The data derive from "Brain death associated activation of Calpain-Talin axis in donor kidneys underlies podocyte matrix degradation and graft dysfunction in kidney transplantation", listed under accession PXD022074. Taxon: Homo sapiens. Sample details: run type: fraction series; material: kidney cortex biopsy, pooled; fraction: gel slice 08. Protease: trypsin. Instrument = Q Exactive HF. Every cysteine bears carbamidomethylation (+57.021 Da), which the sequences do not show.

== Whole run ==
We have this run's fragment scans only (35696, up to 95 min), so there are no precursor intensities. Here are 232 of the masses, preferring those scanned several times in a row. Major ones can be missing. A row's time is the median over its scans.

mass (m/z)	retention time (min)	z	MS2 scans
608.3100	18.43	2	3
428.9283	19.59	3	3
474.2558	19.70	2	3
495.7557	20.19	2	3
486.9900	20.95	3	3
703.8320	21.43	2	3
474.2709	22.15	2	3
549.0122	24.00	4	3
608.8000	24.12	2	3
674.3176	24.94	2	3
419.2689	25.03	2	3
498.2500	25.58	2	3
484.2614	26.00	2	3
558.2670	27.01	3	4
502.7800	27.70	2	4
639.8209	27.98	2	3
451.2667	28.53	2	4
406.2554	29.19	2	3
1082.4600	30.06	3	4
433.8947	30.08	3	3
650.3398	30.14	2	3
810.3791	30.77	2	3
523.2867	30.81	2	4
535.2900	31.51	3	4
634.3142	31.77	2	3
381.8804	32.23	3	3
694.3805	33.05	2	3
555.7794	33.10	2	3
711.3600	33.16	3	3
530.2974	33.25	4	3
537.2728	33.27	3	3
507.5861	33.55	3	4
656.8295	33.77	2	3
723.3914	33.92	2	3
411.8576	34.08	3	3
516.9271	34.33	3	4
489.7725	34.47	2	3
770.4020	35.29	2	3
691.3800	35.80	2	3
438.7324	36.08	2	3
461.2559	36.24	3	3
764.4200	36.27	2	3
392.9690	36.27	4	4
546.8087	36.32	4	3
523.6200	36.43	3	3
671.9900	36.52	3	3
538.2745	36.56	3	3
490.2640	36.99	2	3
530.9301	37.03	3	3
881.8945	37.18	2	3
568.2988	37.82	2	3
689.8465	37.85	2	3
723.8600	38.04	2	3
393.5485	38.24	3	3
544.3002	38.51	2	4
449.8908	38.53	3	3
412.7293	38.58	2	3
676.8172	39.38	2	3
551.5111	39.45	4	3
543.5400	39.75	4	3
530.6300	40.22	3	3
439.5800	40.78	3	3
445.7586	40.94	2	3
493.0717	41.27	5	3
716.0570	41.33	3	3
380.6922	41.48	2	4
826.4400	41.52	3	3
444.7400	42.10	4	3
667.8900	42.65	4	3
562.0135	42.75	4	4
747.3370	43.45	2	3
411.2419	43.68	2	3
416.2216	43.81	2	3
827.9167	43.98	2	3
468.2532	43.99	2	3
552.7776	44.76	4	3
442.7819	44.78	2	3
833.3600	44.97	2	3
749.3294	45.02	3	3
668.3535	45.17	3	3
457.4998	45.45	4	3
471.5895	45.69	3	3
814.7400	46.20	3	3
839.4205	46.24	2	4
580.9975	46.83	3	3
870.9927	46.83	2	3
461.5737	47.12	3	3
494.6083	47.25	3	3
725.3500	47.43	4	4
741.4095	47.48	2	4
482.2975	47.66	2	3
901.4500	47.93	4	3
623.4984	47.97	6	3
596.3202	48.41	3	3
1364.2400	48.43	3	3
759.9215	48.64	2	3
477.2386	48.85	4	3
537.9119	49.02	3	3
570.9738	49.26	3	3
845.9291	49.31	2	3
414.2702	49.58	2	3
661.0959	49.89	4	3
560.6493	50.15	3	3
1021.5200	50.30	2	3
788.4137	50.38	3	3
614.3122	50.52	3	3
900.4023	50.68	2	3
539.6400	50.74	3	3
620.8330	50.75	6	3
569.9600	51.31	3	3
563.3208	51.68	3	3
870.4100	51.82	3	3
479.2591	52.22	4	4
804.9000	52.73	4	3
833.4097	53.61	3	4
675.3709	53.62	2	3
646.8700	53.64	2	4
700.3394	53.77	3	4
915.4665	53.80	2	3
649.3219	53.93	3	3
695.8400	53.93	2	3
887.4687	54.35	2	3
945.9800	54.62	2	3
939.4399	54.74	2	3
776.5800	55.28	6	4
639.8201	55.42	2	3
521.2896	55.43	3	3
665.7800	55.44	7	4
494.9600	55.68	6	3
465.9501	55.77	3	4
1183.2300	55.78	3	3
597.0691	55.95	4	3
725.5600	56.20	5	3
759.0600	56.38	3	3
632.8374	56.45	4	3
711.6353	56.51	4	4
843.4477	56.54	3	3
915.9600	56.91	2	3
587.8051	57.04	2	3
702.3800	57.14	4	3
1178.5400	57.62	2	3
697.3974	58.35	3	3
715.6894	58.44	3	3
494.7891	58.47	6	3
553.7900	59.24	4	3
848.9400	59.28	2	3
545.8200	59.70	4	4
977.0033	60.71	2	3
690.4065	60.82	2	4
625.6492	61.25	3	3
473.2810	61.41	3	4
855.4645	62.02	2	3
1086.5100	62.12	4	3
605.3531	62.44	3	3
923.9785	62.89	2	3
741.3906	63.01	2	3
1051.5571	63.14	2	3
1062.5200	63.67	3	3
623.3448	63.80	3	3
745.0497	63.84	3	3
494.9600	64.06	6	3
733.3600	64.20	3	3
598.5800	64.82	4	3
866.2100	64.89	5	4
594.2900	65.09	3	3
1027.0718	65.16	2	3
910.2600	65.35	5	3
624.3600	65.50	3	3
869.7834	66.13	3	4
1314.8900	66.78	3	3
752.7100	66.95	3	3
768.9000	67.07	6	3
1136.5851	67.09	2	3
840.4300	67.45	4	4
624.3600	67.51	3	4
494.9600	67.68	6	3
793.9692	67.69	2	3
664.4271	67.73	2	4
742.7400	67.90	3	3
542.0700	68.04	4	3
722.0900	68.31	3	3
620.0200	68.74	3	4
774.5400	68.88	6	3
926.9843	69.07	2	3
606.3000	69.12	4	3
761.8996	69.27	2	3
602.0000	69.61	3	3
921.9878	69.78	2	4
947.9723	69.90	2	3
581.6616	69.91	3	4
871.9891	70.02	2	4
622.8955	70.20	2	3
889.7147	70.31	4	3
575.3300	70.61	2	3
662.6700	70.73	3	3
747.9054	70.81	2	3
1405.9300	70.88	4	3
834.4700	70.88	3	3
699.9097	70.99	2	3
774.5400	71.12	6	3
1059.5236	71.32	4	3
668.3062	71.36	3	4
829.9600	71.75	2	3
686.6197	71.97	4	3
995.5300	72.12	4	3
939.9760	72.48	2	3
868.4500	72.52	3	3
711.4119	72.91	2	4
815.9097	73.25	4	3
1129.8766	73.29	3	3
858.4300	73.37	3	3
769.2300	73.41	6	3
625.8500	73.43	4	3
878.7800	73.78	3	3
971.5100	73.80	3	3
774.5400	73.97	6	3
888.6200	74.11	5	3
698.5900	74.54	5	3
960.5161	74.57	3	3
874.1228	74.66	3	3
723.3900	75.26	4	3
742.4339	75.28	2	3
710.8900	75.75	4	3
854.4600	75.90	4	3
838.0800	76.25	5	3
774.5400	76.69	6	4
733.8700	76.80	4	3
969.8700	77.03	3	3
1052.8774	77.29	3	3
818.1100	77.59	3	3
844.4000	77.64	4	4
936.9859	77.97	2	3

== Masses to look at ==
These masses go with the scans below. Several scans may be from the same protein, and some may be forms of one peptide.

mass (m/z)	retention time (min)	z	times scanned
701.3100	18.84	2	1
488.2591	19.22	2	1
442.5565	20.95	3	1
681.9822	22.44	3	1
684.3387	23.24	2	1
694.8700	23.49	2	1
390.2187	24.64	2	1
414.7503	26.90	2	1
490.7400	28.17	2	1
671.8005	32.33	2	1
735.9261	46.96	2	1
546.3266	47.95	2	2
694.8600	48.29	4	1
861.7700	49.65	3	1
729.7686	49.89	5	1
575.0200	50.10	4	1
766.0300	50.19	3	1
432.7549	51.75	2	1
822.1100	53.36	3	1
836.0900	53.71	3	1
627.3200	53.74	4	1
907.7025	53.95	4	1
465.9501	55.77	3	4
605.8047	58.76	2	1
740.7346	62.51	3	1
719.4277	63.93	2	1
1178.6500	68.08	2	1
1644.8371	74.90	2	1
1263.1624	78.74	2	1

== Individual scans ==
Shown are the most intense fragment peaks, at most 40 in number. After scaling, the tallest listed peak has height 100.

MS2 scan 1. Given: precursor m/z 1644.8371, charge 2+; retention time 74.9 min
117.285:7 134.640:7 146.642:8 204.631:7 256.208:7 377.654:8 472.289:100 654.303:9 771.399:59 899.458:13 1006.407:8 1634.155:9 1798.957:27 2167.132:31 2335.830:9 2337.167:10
Annotated peaks: 472.289 (y4), 771.399 (y7), 899.458 (y8), 1798.957 (y17), 1006.407 (b9-NH3)
Sequence: LDQESYEASVPISAPAGSFLLTIQPSDPISR
Match confidence: 60%
Next best: other - 40%

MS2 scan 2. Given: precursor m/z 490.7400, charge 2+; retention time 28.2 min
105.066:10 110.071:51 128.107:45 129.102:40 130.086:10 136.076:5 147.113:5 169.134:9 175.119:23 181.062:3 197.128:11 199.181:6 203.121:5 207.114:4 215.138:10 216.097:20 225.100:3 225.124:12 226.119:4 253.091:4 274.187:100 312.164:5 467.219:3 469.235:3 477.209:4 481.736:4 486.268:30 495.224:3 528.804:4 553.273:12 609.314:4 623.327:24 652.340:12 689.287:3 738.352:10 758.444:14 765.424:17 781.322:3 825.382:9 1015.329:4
Annotated peaks: 175.119 (y1), 274.187 (y2), 609.314 (y5), 738.352 (y6), 225.124 (b2-H2O), 689.287 (b6-H2O), 215.138 (a2), 481.736 (precursor-H2O^2)
Sequence: IEETM[Oxidation]SVR
Match confidence: 35%
Next best: other - 65%

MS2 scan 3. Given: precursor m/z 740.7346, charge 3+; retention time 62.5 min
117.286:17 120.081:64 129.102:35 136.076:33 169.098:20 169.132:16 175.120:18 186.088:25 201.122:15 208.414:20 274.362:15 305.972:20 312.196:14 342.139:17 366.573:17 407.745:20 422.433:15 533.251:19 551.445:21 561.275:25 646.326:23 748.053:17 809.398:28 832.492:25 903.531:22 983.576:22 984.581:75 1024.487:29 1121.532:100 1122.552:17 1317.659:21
Annotated peaks: 175.120 (y1), 533.251 (y4), 646.326 (y5), 809.398 (y6), 1024.487 (y8), 1121.532 (y9), 561.275 (y9^2), 1317.659 (y11), 169.098 (b2), 832.492 (b9), 903.531 (b10), 136.076 (Imm-Y)
Sequence: APPAPALTLAPVPSQYLCTPR
Match confidence: 90%

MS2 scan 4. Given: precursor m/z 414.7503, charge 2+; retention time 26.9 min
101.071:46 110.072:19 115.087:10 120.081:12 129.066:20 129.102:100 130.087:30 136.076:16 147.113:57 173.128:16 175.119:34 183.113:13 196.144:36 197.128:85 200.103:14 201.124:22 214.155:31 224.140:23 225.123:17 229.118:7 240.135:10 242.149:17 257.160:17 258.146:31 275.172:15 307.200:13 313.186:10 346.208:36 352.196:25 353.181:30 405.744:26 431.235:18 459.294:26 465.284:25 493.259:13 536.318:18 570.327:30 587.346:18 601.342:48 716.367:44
Annotated peaks: 147.113 (y1), 275.172 (y2), 346.208 (y3), 459.294 (y4), 587.346 (y5), 242.149 (b2), 129.102 (y1-H2O), 130.087 (y1-NH3), 257.160 (y2-H2O), 258.146 (y2-NH3), 570.327 (y5-NH3), 224.140 (b2-H2O), 225.123 (b2-NH3), 352.196 (b3-H2O), 353.181 (b3-NH3), 465.284 (b4-H2O), 536.318 (b5-H2O), 101.071 (a1), 214.155 (a2), 405.744 (precursor-H2O^2), 200.103 (int. AQ), 313.186 (int. QLA)
Sequence: QIQLAQK
Match confidence: 99%

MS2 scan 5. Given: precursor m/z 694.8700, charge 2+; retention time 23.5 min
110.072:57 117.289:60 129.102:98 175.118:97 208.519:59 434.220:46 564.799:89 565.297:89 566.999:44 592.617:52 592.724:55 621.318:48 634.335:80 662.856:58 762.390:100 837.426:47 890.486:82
Annotated peaks: 175.118 (y1), 434.220 (y3), 634.335 (y5), 762.390 (y6), 890.486 (y7), 564.799 (y9-H2O^2), 565.297 (y9-NH3^2)
Sequence: LEQQKQTVQMR
Match confidence: 99%

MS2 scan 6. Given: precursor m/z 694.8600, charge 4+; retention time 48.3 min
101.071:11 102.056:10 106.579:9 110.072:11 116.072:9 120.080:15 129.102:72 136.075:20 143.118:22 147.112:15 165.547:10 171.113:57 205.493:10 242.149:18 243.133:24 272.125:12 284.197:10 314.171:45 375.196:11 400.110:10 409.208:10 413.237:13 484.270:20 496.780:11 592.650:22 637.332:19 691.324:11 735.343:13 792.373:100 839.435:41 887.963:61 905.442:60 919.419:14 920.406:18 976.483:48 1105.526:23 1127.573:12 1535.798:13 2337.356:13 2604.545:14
Annotated peaks: 147.112 (y1), 375.196 (y3), 735.343 (y6), 792.373 (y7), 905.442 (y8), 976.483 (y9), 1105.526 (y10), 171.113 (b2), 413.237 (b4), 129.102 (y1-H2O), 1127.573 (b11-H2O), 143.118 (a2), 242.149 (int. ALG), 243.133 (int. LE), 284.197 (int. AVL), 314.171 (int. LEA), 102.056 (Imm-E), 120.080 (Imm-F)
Sequence: GLELIASENFASRAVLEALGSCLNNK
Match confidence: 90%

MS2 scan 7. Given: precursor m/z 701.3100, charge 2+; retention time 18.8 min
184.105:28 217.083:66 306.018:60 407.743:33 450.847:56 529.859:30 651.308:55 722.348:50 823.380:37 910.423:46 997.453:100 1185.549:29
Annotated peaks: 651.308 (y6), 722.348 (y7), 823.380 (y8), 910.423 (y9), 997.453 (y10), 1185.549 (y12), 217.083 (b2)
Sequence: TDSTSSTASSTSNR
Match confidence: 90%

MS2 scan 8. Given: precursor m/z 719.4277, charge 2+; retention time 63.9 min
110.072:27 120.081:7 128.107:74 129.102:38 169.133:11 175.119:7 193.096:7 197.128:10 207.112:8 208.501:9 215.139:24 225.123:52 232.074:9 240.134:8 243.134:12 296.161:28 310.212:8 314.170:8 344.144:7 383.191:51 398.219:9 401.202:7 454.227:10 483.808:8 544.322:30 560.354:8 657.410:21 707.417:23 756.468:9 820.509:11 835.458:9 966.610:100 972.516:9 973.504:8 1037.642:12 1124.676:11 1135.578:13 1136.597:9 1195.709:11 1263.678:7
Annotated peaks: 544.322 (y4), 657.410 (y5), 756.468 (y6), 966.610 (y8), 483.808 (y8^2), 1037.642 (y9), 1124.676 (y10), 1195.709 (y11), 243.134 (b2), 314.170 (b3), 401.202 (b4), 129.102 (y1-H2O), 225.123 (b2-H2O), 296.161 (b3-H2O), 383.191 (b4-H2O), 454.227 (b5-H2O), 128.107 (a1), 215.139 (a2), 310.212 (int. PLV), 398.219 (int. IHF), 560.354 (int. PLVIH), 707.417 (int. PLVIHF), 110.072 (Imm-H), 120.081 (Imm-F)
Sequence: [Acetyl]-LSASAPLVIHFLK
Match confidence: 85%
Next best: other - 15%

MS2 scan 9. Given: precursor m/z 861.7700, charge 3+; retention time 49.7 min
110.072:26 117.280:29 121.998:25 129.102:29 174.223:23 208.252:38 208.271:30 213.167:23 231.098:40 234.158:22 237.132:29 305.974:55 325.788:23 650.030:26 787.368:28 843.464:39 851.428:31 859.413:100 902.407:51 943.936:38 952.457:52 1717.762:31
Annotated peaks: 787.368 (y7), 902.407 (y8), 859.413 (y16^2), 952.457 (y17^2), 231.098 (b2), 943.936 (y17-NH3^2), 237.132 (int. VH), 110.072 (Imm-H)
Sequence: TEIVHVWPGTDGFLKDNNNAAQR with an M+1 precursor
Match confidence: 60%
Next best: other - 40%

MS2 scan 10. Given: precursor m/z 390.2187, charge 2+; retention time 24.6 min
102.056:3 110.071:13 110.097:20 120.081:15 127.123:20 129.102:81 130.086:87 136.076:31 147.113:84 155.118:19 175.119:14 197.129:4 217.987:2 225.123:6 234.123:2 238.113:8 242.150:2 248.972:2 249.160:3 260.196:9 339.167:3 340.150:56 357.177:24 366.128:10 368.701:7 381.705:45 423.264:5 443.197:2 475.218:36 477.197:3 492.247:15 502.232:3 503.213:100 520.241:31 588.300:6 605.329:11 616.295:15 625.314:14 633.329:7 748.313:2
Annotated peaks: 147.113 (y1), 260.196 (y2), 520.241 (b5), 633.329 (b6), 129.102 (y1-H2O), 130.086 (y1-NH3), 502.232 (b5-H2O), 492.247 (a5), 605.329 (a6), 381.705 (precursor-NH3^2), 120.081 (Imm-F)
Sequence: TVGDFLK
Match confidence: 45%
Next best: TAPSYIK - 15%; other - 40%
Another sequence also explains some of the peaks.

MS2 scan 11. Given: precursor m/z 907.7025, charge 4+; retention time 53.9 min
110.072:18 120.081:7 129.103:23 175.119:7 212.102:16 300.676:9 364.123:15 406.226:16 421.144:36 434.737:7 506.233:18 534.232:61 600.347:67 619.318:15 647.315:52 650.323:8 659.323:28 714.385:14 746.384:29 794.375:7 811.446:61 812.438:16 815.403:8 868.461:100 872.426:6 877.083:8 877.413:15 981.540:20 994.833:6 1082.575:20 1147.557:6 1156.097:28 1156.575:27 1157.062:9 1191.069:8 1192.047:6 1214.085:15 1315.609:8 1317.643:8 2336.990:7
Annotated peaks: 175.119 (y1), 600.347 (y5), 300.676 (y5^2), 714.385 (y6), 811.446 (y7), 406.226 (y7^2), 868.461 (y8), 434.737 (y8^2), 981.540 (y9), 1082.575 (y10), 1156.097 (y22^2), 364.123 (b3), 421.144 (b4), 534.232 (b5), 647.315 (b6), 746.384 (b7), 1317.643 (b13), 659.323 (b13^2), 815.403 (b8-H2O), 872.426 (b9-H2O), 650.323 (b13-H2O^2), 1147.557 (b23-H2O^2), 1191.069 (b24-H2O^2), 1315.609 (b26-NH3^2), 506.233 (a5), 619.318 (a6), 212.102 (int. PN), 110.072 (Imm-H), 120.081 (Imm-F)
Sequence: [Gln->pyro-Glu]-QDHGLIVSGPSKDPDLASGHGPYSFTLGPNPTVQR
Match confidence: 90%

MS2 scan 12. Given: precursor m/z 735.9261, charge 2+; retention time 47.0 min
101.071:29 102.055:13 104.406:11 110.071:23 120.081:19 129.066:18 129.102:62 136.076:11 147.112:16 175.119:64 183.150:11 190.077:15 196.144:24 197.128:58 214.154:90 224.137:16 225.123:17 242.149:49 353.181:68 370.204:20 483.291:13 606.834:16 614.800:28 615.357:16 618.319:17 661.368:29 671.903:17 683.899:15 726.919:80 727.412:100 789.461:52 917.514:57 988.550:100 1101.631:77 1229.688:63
Compared with scan 4, this peptide measures about 642.35 Da heavier. Recurring here: that scan's b2. Shifted by that mass: that scan's y1 to 789.461 (y6 here), y2 to 917.514 (y7 here), y3 to 988.550 (y8 here), y4 to 1101.631 (y9 here), y5 to 1229.688 (y10 here).
Annotated peaks: 175.119 (y1), 661.368 (y5), 789.461 (y6), 917.514 (y7), 988.550 (y8), 1101.631 (y9), 1229.688 (y10), 615.357 (y10^2), 671.903 (y11^2), 242.149 (b2), 370.204 (b3), 483.291 (b4), 606.834 (y10-NH3^2), 224.137 (b2-H2O), 225.123 (b2-NH3), 353.181 (b3-NH3), 101.071 (a1), 214.154 (a2), 726.919 (precursor-H2O^2), 727.412 (precursor-NH3^2), 102.055 (Imm-E)
Sequence: QIQLAQKLEIMR
Match confidence: 99%

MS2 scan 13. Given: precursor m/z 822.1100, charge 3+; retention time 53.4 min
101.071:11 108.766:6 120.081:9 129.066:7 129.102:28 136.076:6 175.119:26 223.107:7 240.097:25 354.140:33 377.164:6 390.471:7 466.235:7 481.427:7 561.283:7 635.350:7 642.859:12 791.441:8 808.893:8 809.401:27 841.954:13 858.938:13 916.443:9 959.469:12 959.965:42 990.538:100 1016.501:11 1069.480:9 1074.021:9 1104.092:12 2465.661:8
Annotated peaks: 175.119 (y1), 841.954 (y15^2), 990.538 (y18^2), 1104.092 (y20^2), 240.097 (b2-NH3), 354.140 (b3-NH3), 101.071 (a1)
Sequence: QQNLPTVTSPGNLMVVQPDRIR with an M+1 precursor
Match confidence: 60%
Next best: other - 40%

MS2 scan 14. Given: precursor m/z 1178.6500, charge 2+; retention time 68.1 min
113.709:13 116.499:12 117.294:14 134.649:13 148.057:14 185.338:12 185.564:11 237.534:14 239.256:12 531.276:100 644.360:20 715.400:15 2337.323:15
Annotated peaks: 531.276 (b5), 644.360 (b6)
Sequence: TQTISLGQGQGPIAAKMINNAIK with an M+2 precursor
Match confidence: 50%
Next best: TVLGQQILGQLDSSSLALPSEAK with an M+1 precursor - 15%; other - 35%
Another sequence also explains some of the peaks.

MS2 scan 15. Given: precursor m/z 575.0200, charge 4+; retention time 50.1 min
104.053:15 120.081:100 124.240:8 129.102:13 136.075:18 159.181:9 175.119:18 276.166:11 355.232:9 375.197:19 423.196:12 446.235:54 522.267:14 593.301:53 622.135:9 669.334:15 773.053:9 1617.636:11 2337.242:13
Annotated peaks: 175.119 (y1), 375.197 (y3), 446.235 (y4), 593.301 (y5), 423.196 (b4), 522.267 (b5), 669.334 (b6), 104.053 (Imm-M), 120.081 (Imm-F)
Sequence: VEGHVFPEFKESDAMFAAER with an M+1 precursor
Match confidence: 90%

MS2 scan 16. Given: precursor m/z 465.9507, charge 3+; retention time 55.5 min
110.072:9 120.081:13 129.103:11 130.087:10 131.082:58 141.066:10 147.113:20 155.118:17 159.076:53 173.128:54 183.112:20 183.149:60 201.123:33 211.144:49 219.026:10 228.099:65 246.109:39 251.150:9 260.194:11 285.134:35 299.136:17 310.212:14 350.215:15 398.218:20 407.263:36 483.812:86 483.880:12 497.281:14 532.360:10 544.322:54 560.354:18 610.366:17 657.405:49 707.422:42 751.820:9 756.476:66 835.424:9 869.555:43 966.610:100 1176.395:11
Against scan 8, the neutral mass is about 42.01 Da lighter. Shared peaks include that scan's y4, y5, y6, y8 and y8^2. Moved by the same mass: that scan's b2 to 201.123.
Annotated peaks: 147.113 (y1), 260.194 (y2), 407.263 (y3), 544.322 (y4), 657.405 (y5), 756.476 (y6), 869.555 (y7), 966.610 (y8), 483.812 (y8^2), 201.123 (b2), 129.103 (y1-H2O), 130.087 (y1-NH3), 183.112 (b2-H2O), 173.128 (a2), 131.082 (int. SA-CO), 141.066 (int. SA-H2O), 159.076 (int. SA), 183.149 (int. PL-CO), 211.144 (int. PL), 228.099 (int. SAS-H2O), 246.109 (int. SAS), 251.150 (int. IH), 285.134 (int. HF), 310.212 (int. PLV), 350.215 (int. VIH), 398.218 (int. IHF), 560.354 (int. PLVIH), 707.422 (int. PLVIHF), 110.072 (Imm-H), 120.081 (Imm-F)
Sequence: LSASAPLVIHFLK
Match confidence: 99%

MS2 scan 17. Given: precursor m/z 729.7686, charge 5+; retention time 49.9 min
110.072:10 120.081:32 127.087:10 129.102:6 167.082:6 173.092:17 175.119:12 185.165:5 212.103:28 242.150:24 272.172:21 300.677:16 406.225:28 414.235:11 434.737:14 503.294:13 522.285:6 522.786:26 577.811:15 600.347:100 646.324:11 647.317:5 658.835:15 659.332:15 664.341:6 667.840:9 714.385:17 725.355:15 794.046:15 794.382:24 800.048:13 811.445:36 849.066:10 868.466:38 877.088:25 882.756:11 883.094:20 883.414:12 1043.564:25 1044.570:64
Compared with scan 11, the neutral mass is about 17.03 Da heavier. Shared peaks include scan 11's y1, y5, y5^2, y6, y7, y7^2, y8 and y8^2. Moved by the same mass, divided by the ion's charge: that scan's b6 to 664.341, b13^2 to 667.840.
Annotated peaks: 175.119 (y1), 503.294 (y4), 600.347 (y5), 300.677 (y5^2), 714.385 (y6), 811.445 (y7), 406.225 (y7^2), 868.466 (y8), 434.737 (y8^2), 664.341 (b6), 667.840 (b13^2), 647.317 (b6-NH3), 658.835 (b13-H2O^2), 659.332 (b13-NH3^2), 212.103 (int. PN), 110.072 (Imm-H), 120.081 (Imm-F)
Sequence: QDHGLIVSGPSKDPDLASGHGPYSFTLGPNPTVQR
Match confidence: 60%
Next best: other - 40%

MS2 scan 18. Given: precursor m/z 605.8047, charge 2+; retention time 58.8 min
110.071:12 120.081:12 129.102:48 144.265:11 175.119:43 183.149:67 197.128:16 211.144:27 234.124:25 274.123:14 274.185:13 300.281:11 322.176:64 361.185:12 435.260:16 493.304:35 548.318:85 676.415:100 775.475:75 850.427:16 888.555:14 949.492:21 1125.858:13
Annotated peaks: 175.119 (y1), 274.185 (y2), 850.427 (y6), 949.492 (y7), 361.185 (b3), 234.124 (a2), 120.081 (Imm-F)
Sequence: NFVFWQDVR
Match confidence: 75%
Next best: other - 25%

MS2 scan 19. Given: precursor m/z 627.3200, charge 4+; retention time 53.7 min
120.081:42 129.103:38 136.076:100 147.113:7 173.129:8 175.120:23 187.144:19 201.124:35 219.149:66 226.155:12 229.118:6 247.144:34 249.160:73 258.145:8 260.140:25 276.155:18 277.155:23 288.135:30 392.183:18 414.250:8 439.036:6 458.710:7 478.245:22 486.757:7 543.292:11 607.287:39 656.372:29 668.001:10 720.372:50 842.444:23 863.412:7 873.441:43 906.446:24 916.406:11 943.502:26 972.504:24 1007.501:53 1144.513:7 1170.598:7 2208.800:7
Annotated peaks: 147.113 (y1), 276.155 (y2), 873.441 (y8), 972.504 (y9), 486.757 (y9^2), 543.292 (y10^2), 277.155 (b2), 392.183 (b3), 129.103 (y1-H2O), 258.145 (y2-H2O), 478.245 (y9-NH3^2), 249.160 (a2), 136.076 (Imm-Y)
Sequence: YLDIPKM[Oxidation]LDAEDIVGTARPDEK with an M+1 precursor
Match confidence: 75%
Next best: YLDIP[Oxidation]KMLDAEDIVGTARPDEK with an M+1 precursor - 10%
Positional isomers that this scan does not fully resolve.

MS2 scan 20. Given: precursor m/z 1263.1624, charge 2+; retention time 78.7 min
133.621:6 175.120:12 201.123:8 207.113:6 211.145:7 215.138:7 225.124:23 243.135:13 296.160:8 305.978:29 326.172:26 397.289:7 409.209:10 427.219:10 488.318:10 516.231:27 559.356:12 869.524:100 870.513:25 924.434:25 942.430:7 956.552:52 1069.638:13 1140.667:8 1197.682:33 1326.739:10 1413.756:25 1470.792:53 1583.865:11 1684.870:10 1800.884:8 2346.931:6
Annotated peaks: 175.120 (y1), 488.318 (y4), 559.356 (y5), 869.524 (y9), 956.552 (y10), 1069.638 (y11), 1140.667 (y12), 1197.682 (y13), 1326.739 (y14), 1413.756 (y15), 1470.792 (y16), 1583.865 (y17), 243.135 (b2), 516.231 (b5), 942.430 (b9), 225.124 (b2-H2O), 296.160 (b3-H2O), 924.434 (b9-H2O), 215.138 (a2), 201.123 (int. LS), 211.145 (int. PL), 326.172 (int. DPL), 427.219 (int. PLDT)
Sequence: [Acetyl]-VTASDPLDTLGSEGALSPGGVASLLR
Match confidence: 85%
Next best: other - 15%

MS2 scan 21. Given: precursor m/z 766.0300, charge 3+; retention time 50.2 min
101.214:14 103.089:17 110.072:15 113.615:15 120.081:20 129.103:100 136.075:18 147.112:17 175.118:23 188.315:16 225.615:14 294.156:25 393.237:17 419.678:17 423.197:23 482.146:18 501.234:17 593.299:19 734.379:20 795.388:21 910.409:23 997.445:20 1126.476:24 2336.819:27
Annotated peaks: 175.118 (y1), 593.299 (y5), 795.388 (y7), 910.409 (y8), 997.445 (y9), 1126.476 (y10), 423.197 (b4), 294.156 (int. GHV), 110.072 (Imm-H), 120.081 (Imm-F)
Sequence: VEGHVFPEFKESDAMFAAER
Match confidence: 90%

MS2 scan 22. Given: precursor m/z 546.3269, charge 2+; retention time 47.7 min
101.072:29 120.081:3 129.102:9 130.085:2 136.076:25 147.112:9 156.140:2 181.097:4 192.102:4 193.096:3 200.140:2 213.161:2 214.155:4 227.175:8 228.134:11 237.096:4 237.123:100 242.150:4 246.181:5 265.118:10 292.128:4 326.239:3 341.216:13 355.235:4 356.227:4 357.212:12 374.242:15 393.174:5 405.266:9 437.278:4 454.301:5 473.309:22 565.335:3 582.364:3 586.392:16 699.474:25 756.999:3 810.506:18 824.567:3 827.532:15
Annotated peaks: 147.112 (y1), 246.181 (y2), 374.242 (y3), 473.309 (y4), 586.392 (y5), 699.474 (y6), 827.532 (y7), 265.118 (b2), 393.174 (b3), 129.102 (y1-H2O), 130.085 (y1-NH3), 356.227 (y3-H2O), 357.212 (y3-NH3), 810.506 (y7-NH3), 237.123 (a2), 200.140 (int. VQ-CO), 213.161 (int. LV), 214.155 (int. QL-CO), 227.175 (int. LL), 228.134 (int. VQ), 242.150 (int. QL), 292.128 (int. YQ), 341.216 (int. LVQ), 355.235 (int. QLL), 454.301 (int. QLLV), 101.072 (Imm-Q), 136.076 (Imm-Y)
Sequence: TYQLLVQVK
Match confidence: 99%

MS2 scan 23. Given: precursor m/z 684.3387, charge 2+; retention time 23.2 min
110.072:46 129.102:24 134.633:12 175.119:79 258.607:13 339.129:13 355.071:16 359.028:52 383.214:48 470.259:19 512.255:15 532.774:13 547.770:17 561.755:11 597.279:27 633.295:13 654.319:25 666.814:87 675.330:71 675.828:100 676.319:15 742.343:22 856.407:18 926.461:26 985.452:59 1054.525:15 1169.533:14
Annotated peaks: 175.119 (y1), 383.214 (y3), 512.255 (y4), 742.343 (y6), 926.461 (y8), 1054.525 (y9), 1169.533 (y10), 856.407 (b7), 985.452 (b8), 561.755 (b9^2), 597.279 (b10^2), 675.330 (precursor-H2O^2), 675.828 (precursor-NH3^2), 110.072 (Imm-H)
Sequence: [Acetyl]-RDQALTEEHAR
Match confidence: 85%
Next best: other - 15%

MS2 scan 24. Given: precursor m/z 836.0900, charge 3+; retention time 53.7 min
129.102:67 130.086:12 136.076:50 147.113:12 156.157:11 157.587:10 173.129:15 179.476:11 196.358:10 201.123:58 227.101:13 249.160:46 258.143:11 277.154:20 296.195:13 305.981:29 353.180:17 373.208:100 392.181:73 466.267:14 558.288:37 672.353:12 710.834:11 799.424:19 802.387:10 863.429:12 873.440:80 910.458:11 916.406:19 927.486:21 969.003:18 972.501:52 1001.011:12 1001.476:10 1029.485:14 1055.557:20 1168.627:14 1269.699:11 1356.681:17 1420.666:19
Annotated peaks: 147.113 (y1), 873.440 (y8), 972.501 (y9), 1001.011 (y18^2), 277.154 (b2), 392.181 (b3), 1420.666 (b12), 710.834 (b12^2), 129.102 (y1-H2O), 130.086 (y1-NH3), 258.143 (y2-H2O), 969.003 (y18-CH4SO^2), 249.160 (a2), 136.076 (Imm-Y)
Sequence: YLDIPKM[Oxidation]LDAEDIVGTARPDEK with an M+1 precursor
Match confidence: 80%
Next best: YLDIP[Oxidation]KMLDAEDIVGTARPDEK with an M+1 precursor - 10%
Positional isomers that this scan does not fully resolve.

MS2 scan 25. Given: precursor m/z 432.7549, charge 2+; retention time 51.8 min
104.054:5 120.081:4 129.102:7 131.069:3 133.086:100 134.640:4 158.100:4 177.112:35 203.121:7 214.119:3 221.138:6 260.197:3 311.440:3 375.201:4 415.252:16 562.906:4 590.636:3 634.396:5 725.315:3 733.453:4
Annotated peaks: 260.197 (y2), 634.396 (y5), 733.453 (y6), 129.102 (y1-H2O), 203.121 (a2), 104.054 (Imm-M), 120.081 (Imm-F)
Sequence: MVNFLLK
Match confidence: 90%

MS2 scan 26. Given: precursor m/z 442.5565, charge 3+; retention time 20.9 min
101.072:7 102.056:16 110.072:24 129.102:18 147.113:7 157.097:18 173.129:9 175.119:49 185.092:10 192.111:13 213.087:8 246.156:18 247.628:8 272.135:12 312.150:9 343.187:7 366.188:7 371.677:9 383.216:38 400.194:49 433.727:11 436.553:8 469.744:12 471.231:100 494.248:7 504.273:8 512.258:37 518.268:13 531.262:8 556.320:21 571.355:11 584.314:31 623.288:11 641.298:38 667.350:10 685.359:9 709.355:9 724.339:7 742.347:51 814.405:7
Against scan 23, the neutral mass is about 42.02 Da lighter. The peaks in common include that scan's y1, y3, y4 and y6. Moved by the same mass: scan 23's b7 to 814.405.
Annotated peaks: 175.119 (y1), 246.156 (y2), 383.216 (y3), 192.111 (y3^2), 512.258 (y4), 641.298 (y5), 742.347 (y6), 371.677 (y6^2), 272.135 (b2), 400.194 (b3), 471.231 (b4), 584.314 (b5), 685.359 (b6), 343.187 (b6^2), 814.405 (b7), 366.188 (y3-NH3), 494.248 (y4-H2O), 247.628 (y4-H2O^2), 623.288 (y5-H2O), 312.150 (y5-H2O^2), 724.339 (y6-H2O), 667.350 (b6-H2O), 556.320 (a5), 436.553 (precursor-H2O^3), 101.072 (Imm-Q), 102.056 (Imm-E), 110.072 (Imm-H)
Sequence: RDQALTEEHAR
Match confidence: 99%

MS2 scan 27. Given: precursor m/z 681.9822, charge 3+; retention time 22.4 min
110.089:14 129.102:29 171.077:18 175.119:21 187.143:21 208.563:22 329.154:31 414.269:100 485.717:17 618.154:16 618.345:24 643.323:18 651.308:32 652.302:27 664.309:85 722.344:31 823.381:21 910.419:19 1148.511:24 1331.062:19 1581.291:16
Compared with scan 7, the neutral mass is about 642.32 Da heavier. Recurring here: scan 7's y6, y7, y8 and y9.
Annotated peaks: 175.119 (y1), 651.308 (y6), 722.344 (y7), 823.381 (y8), 910.419 (y9), 329.154 (b3), 643.323 (b5)
Sequence: RGDWKTDSTSSTASSTSNR
Match confidence: 90%

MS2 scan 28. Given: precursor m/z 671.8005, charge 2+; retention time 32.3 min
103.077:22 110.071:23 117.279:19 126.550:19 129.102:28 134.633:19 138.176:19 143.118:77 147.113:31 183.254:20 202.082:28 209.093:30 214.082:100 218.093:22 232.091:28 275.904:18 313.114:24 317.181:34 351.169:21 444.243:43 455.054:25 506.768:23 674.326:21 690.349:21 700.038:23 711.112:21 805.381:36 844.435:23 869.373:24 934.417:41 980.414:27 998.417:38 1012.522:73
Annotated peaks: none
Sequence: unknown

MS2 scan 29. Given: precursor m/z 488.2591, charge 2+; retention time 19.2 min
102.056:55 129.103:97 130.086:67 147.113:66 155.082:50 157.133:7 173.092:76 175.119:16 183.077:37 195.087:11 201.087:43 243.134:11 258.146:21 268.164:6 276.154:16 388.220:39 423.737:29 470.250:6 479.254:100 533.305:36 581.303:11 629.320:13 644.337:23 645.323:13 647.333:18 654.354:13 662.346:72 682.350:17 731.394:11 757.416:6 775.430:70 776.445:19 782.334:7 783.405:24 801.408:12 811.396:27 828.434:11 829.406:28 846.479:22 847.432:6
Annotated peaks: 147.113 (y1), 276.154 (y2), 533.305 (y4), 662.346 (y5), 775.430 (y6), 388.220 (y6^2), 423.737 (y7^2), 201.087 (b2), 829.406 (b7), 129.103 (y1-H2O), 130.086 (y1-NH3), 258.146 (y2-H2O), 644.337 (y5-H2O), 645.323 (y5-NH3), 757.416 (y6-H2O), 183.077 (b2-H2O), 581.303 (b5-H2O), 682.350 (b6-H2O), 811.396 (b7-H2O), 102.056 (a1), 173.092 (a2), 801.408 (a7), 479.254 (precursor-H2O^2), 243.134 (int. LE)
Sequence: EALERTEK
Match confidence: 99%

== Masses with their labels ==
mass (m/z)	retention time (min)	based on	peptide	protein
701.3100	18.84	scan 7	TDSTSSTASSTSNR	PIK3AP1
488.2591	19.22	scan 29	EALERTEK	ACTN1
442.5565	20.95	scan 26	RDQALTEEHAR	ACTN1
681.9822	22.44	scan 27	RGDWKTDSTSSTASSTSNR	PIK3AP1
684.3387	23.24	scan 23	[Acetyl]-RDQALTEEHAR	ACTN1
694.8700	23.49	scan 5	LEQQKQTVQMR	HGS
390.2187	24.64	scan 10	TVGDFLK (only a guess)	-
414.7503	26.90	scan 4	QIQLAQK	HGS
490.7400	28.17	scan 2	IEETM[Oxidation]SVR (only a guess)	ANK2, if the peptide is right
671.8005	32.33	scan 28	no label	-
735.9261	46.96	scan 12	QIQLAQKLEIMR	HGS
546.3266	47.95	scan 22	TYQLLVQVK	CDH16
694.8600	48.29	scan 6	GLELIASENFASRAVLEALGSCLNNK	SHMT1
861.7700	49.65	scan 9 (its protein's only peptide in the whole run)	TEIVHVWPGTDGFLKDNNNAAQR with an M+1 precursor (uncertain)	ZFYVE1, if the peptide is right (rests on one peptide)
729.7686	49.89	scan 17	QDHGLIVSGPSKDPDLASGHGPYSFTLGPNPTVQR (uncertain)	CDH16, if the peptide is right
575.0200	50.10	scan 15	VEGHVFPEFKESDAMFAAER with an M+1 precursor	HGS
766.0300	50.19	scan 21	VEGHVFPEFKESDAMFAAER	HGS
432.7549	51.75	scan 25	MVNFLLK	ANK2
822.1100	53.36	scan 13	QQNLPTVTSPGNLMVVQPDRIR with an M+1 precursor (uncertain)	PIK3AP1, if the peptide is right
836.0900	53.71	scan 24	YLDIPKM[Oxidation]LDAEDIVGTARPDEK with an M+1 precursor (site uncertain)	ACTN1
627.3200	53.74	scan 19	YLDIPKM[Oxidation]LDAEDIVGTARPDEK with an M+1 precursor (site uncertain)	ACTN1
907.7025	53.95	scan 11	[Gln->pyro-Glu]-QDHGLIVSGPSKDPDLASGHGPYSFTLGPNPTVQR	CDH16
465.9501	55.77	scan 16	LSASAPLVIHFLK	CDH16
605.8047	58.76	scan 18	NFVFWQDVR (uncertain)	OSBPL3, if the peptide is right
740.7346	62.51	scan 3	APPAPALTLAPVPSQYLCTPR	CDH16
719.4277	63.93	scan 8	[Acetyl]-LSASAPLVIHFLK	CDH16
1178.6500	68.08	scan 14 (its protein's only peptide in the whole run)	TQTISLGQGQGPIAAKMINNAIK with an M+2 precursor (uncertain)	DNAH3, if the peptide is right (rests on one peptide)
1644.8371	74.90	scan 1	LDQESYEASVPISAPAGSFLLTIQPSDPISR (uncertain)	CDH16, if the peptide is right
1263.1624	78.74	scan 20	[Acetyl]-VTASDPLDTLGSEGALSPGGVASLLR	C4A (or a close relative)

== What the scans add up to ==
- Scans 3, 8, 11, 16 and 22: 4 peptides of Cadherin-16 (CDH16, O75309). These scans cover residues 206-214 and 646-714 of its 829 residues. Scans 1 and 17 may belong here too.
- Scans 4, 5, 12, 15 and 21: 4 peptides of Hepatocyte growth factor-regulated tyrosine kinase substrate (HGS, O14964). These scans cover residues 137-156, 507-518 and 547-557 of its 777 residues.
- Scans 7 and 27: 2 peptides of Phosphoinositide 3-kinase adapter protein 1 (PIK3AP1, Q6ZUJ8). These scans cover residues 711-729 of its 805 residues. Scan 13 may belong here too.
- Scans 19, 23, 24, 26 and 29: 3 peptides of Alpha-actinin-1 (ACTN1, P12814). These scans cover residues 215-236, 495-502 and 614-624 of its 892 residues.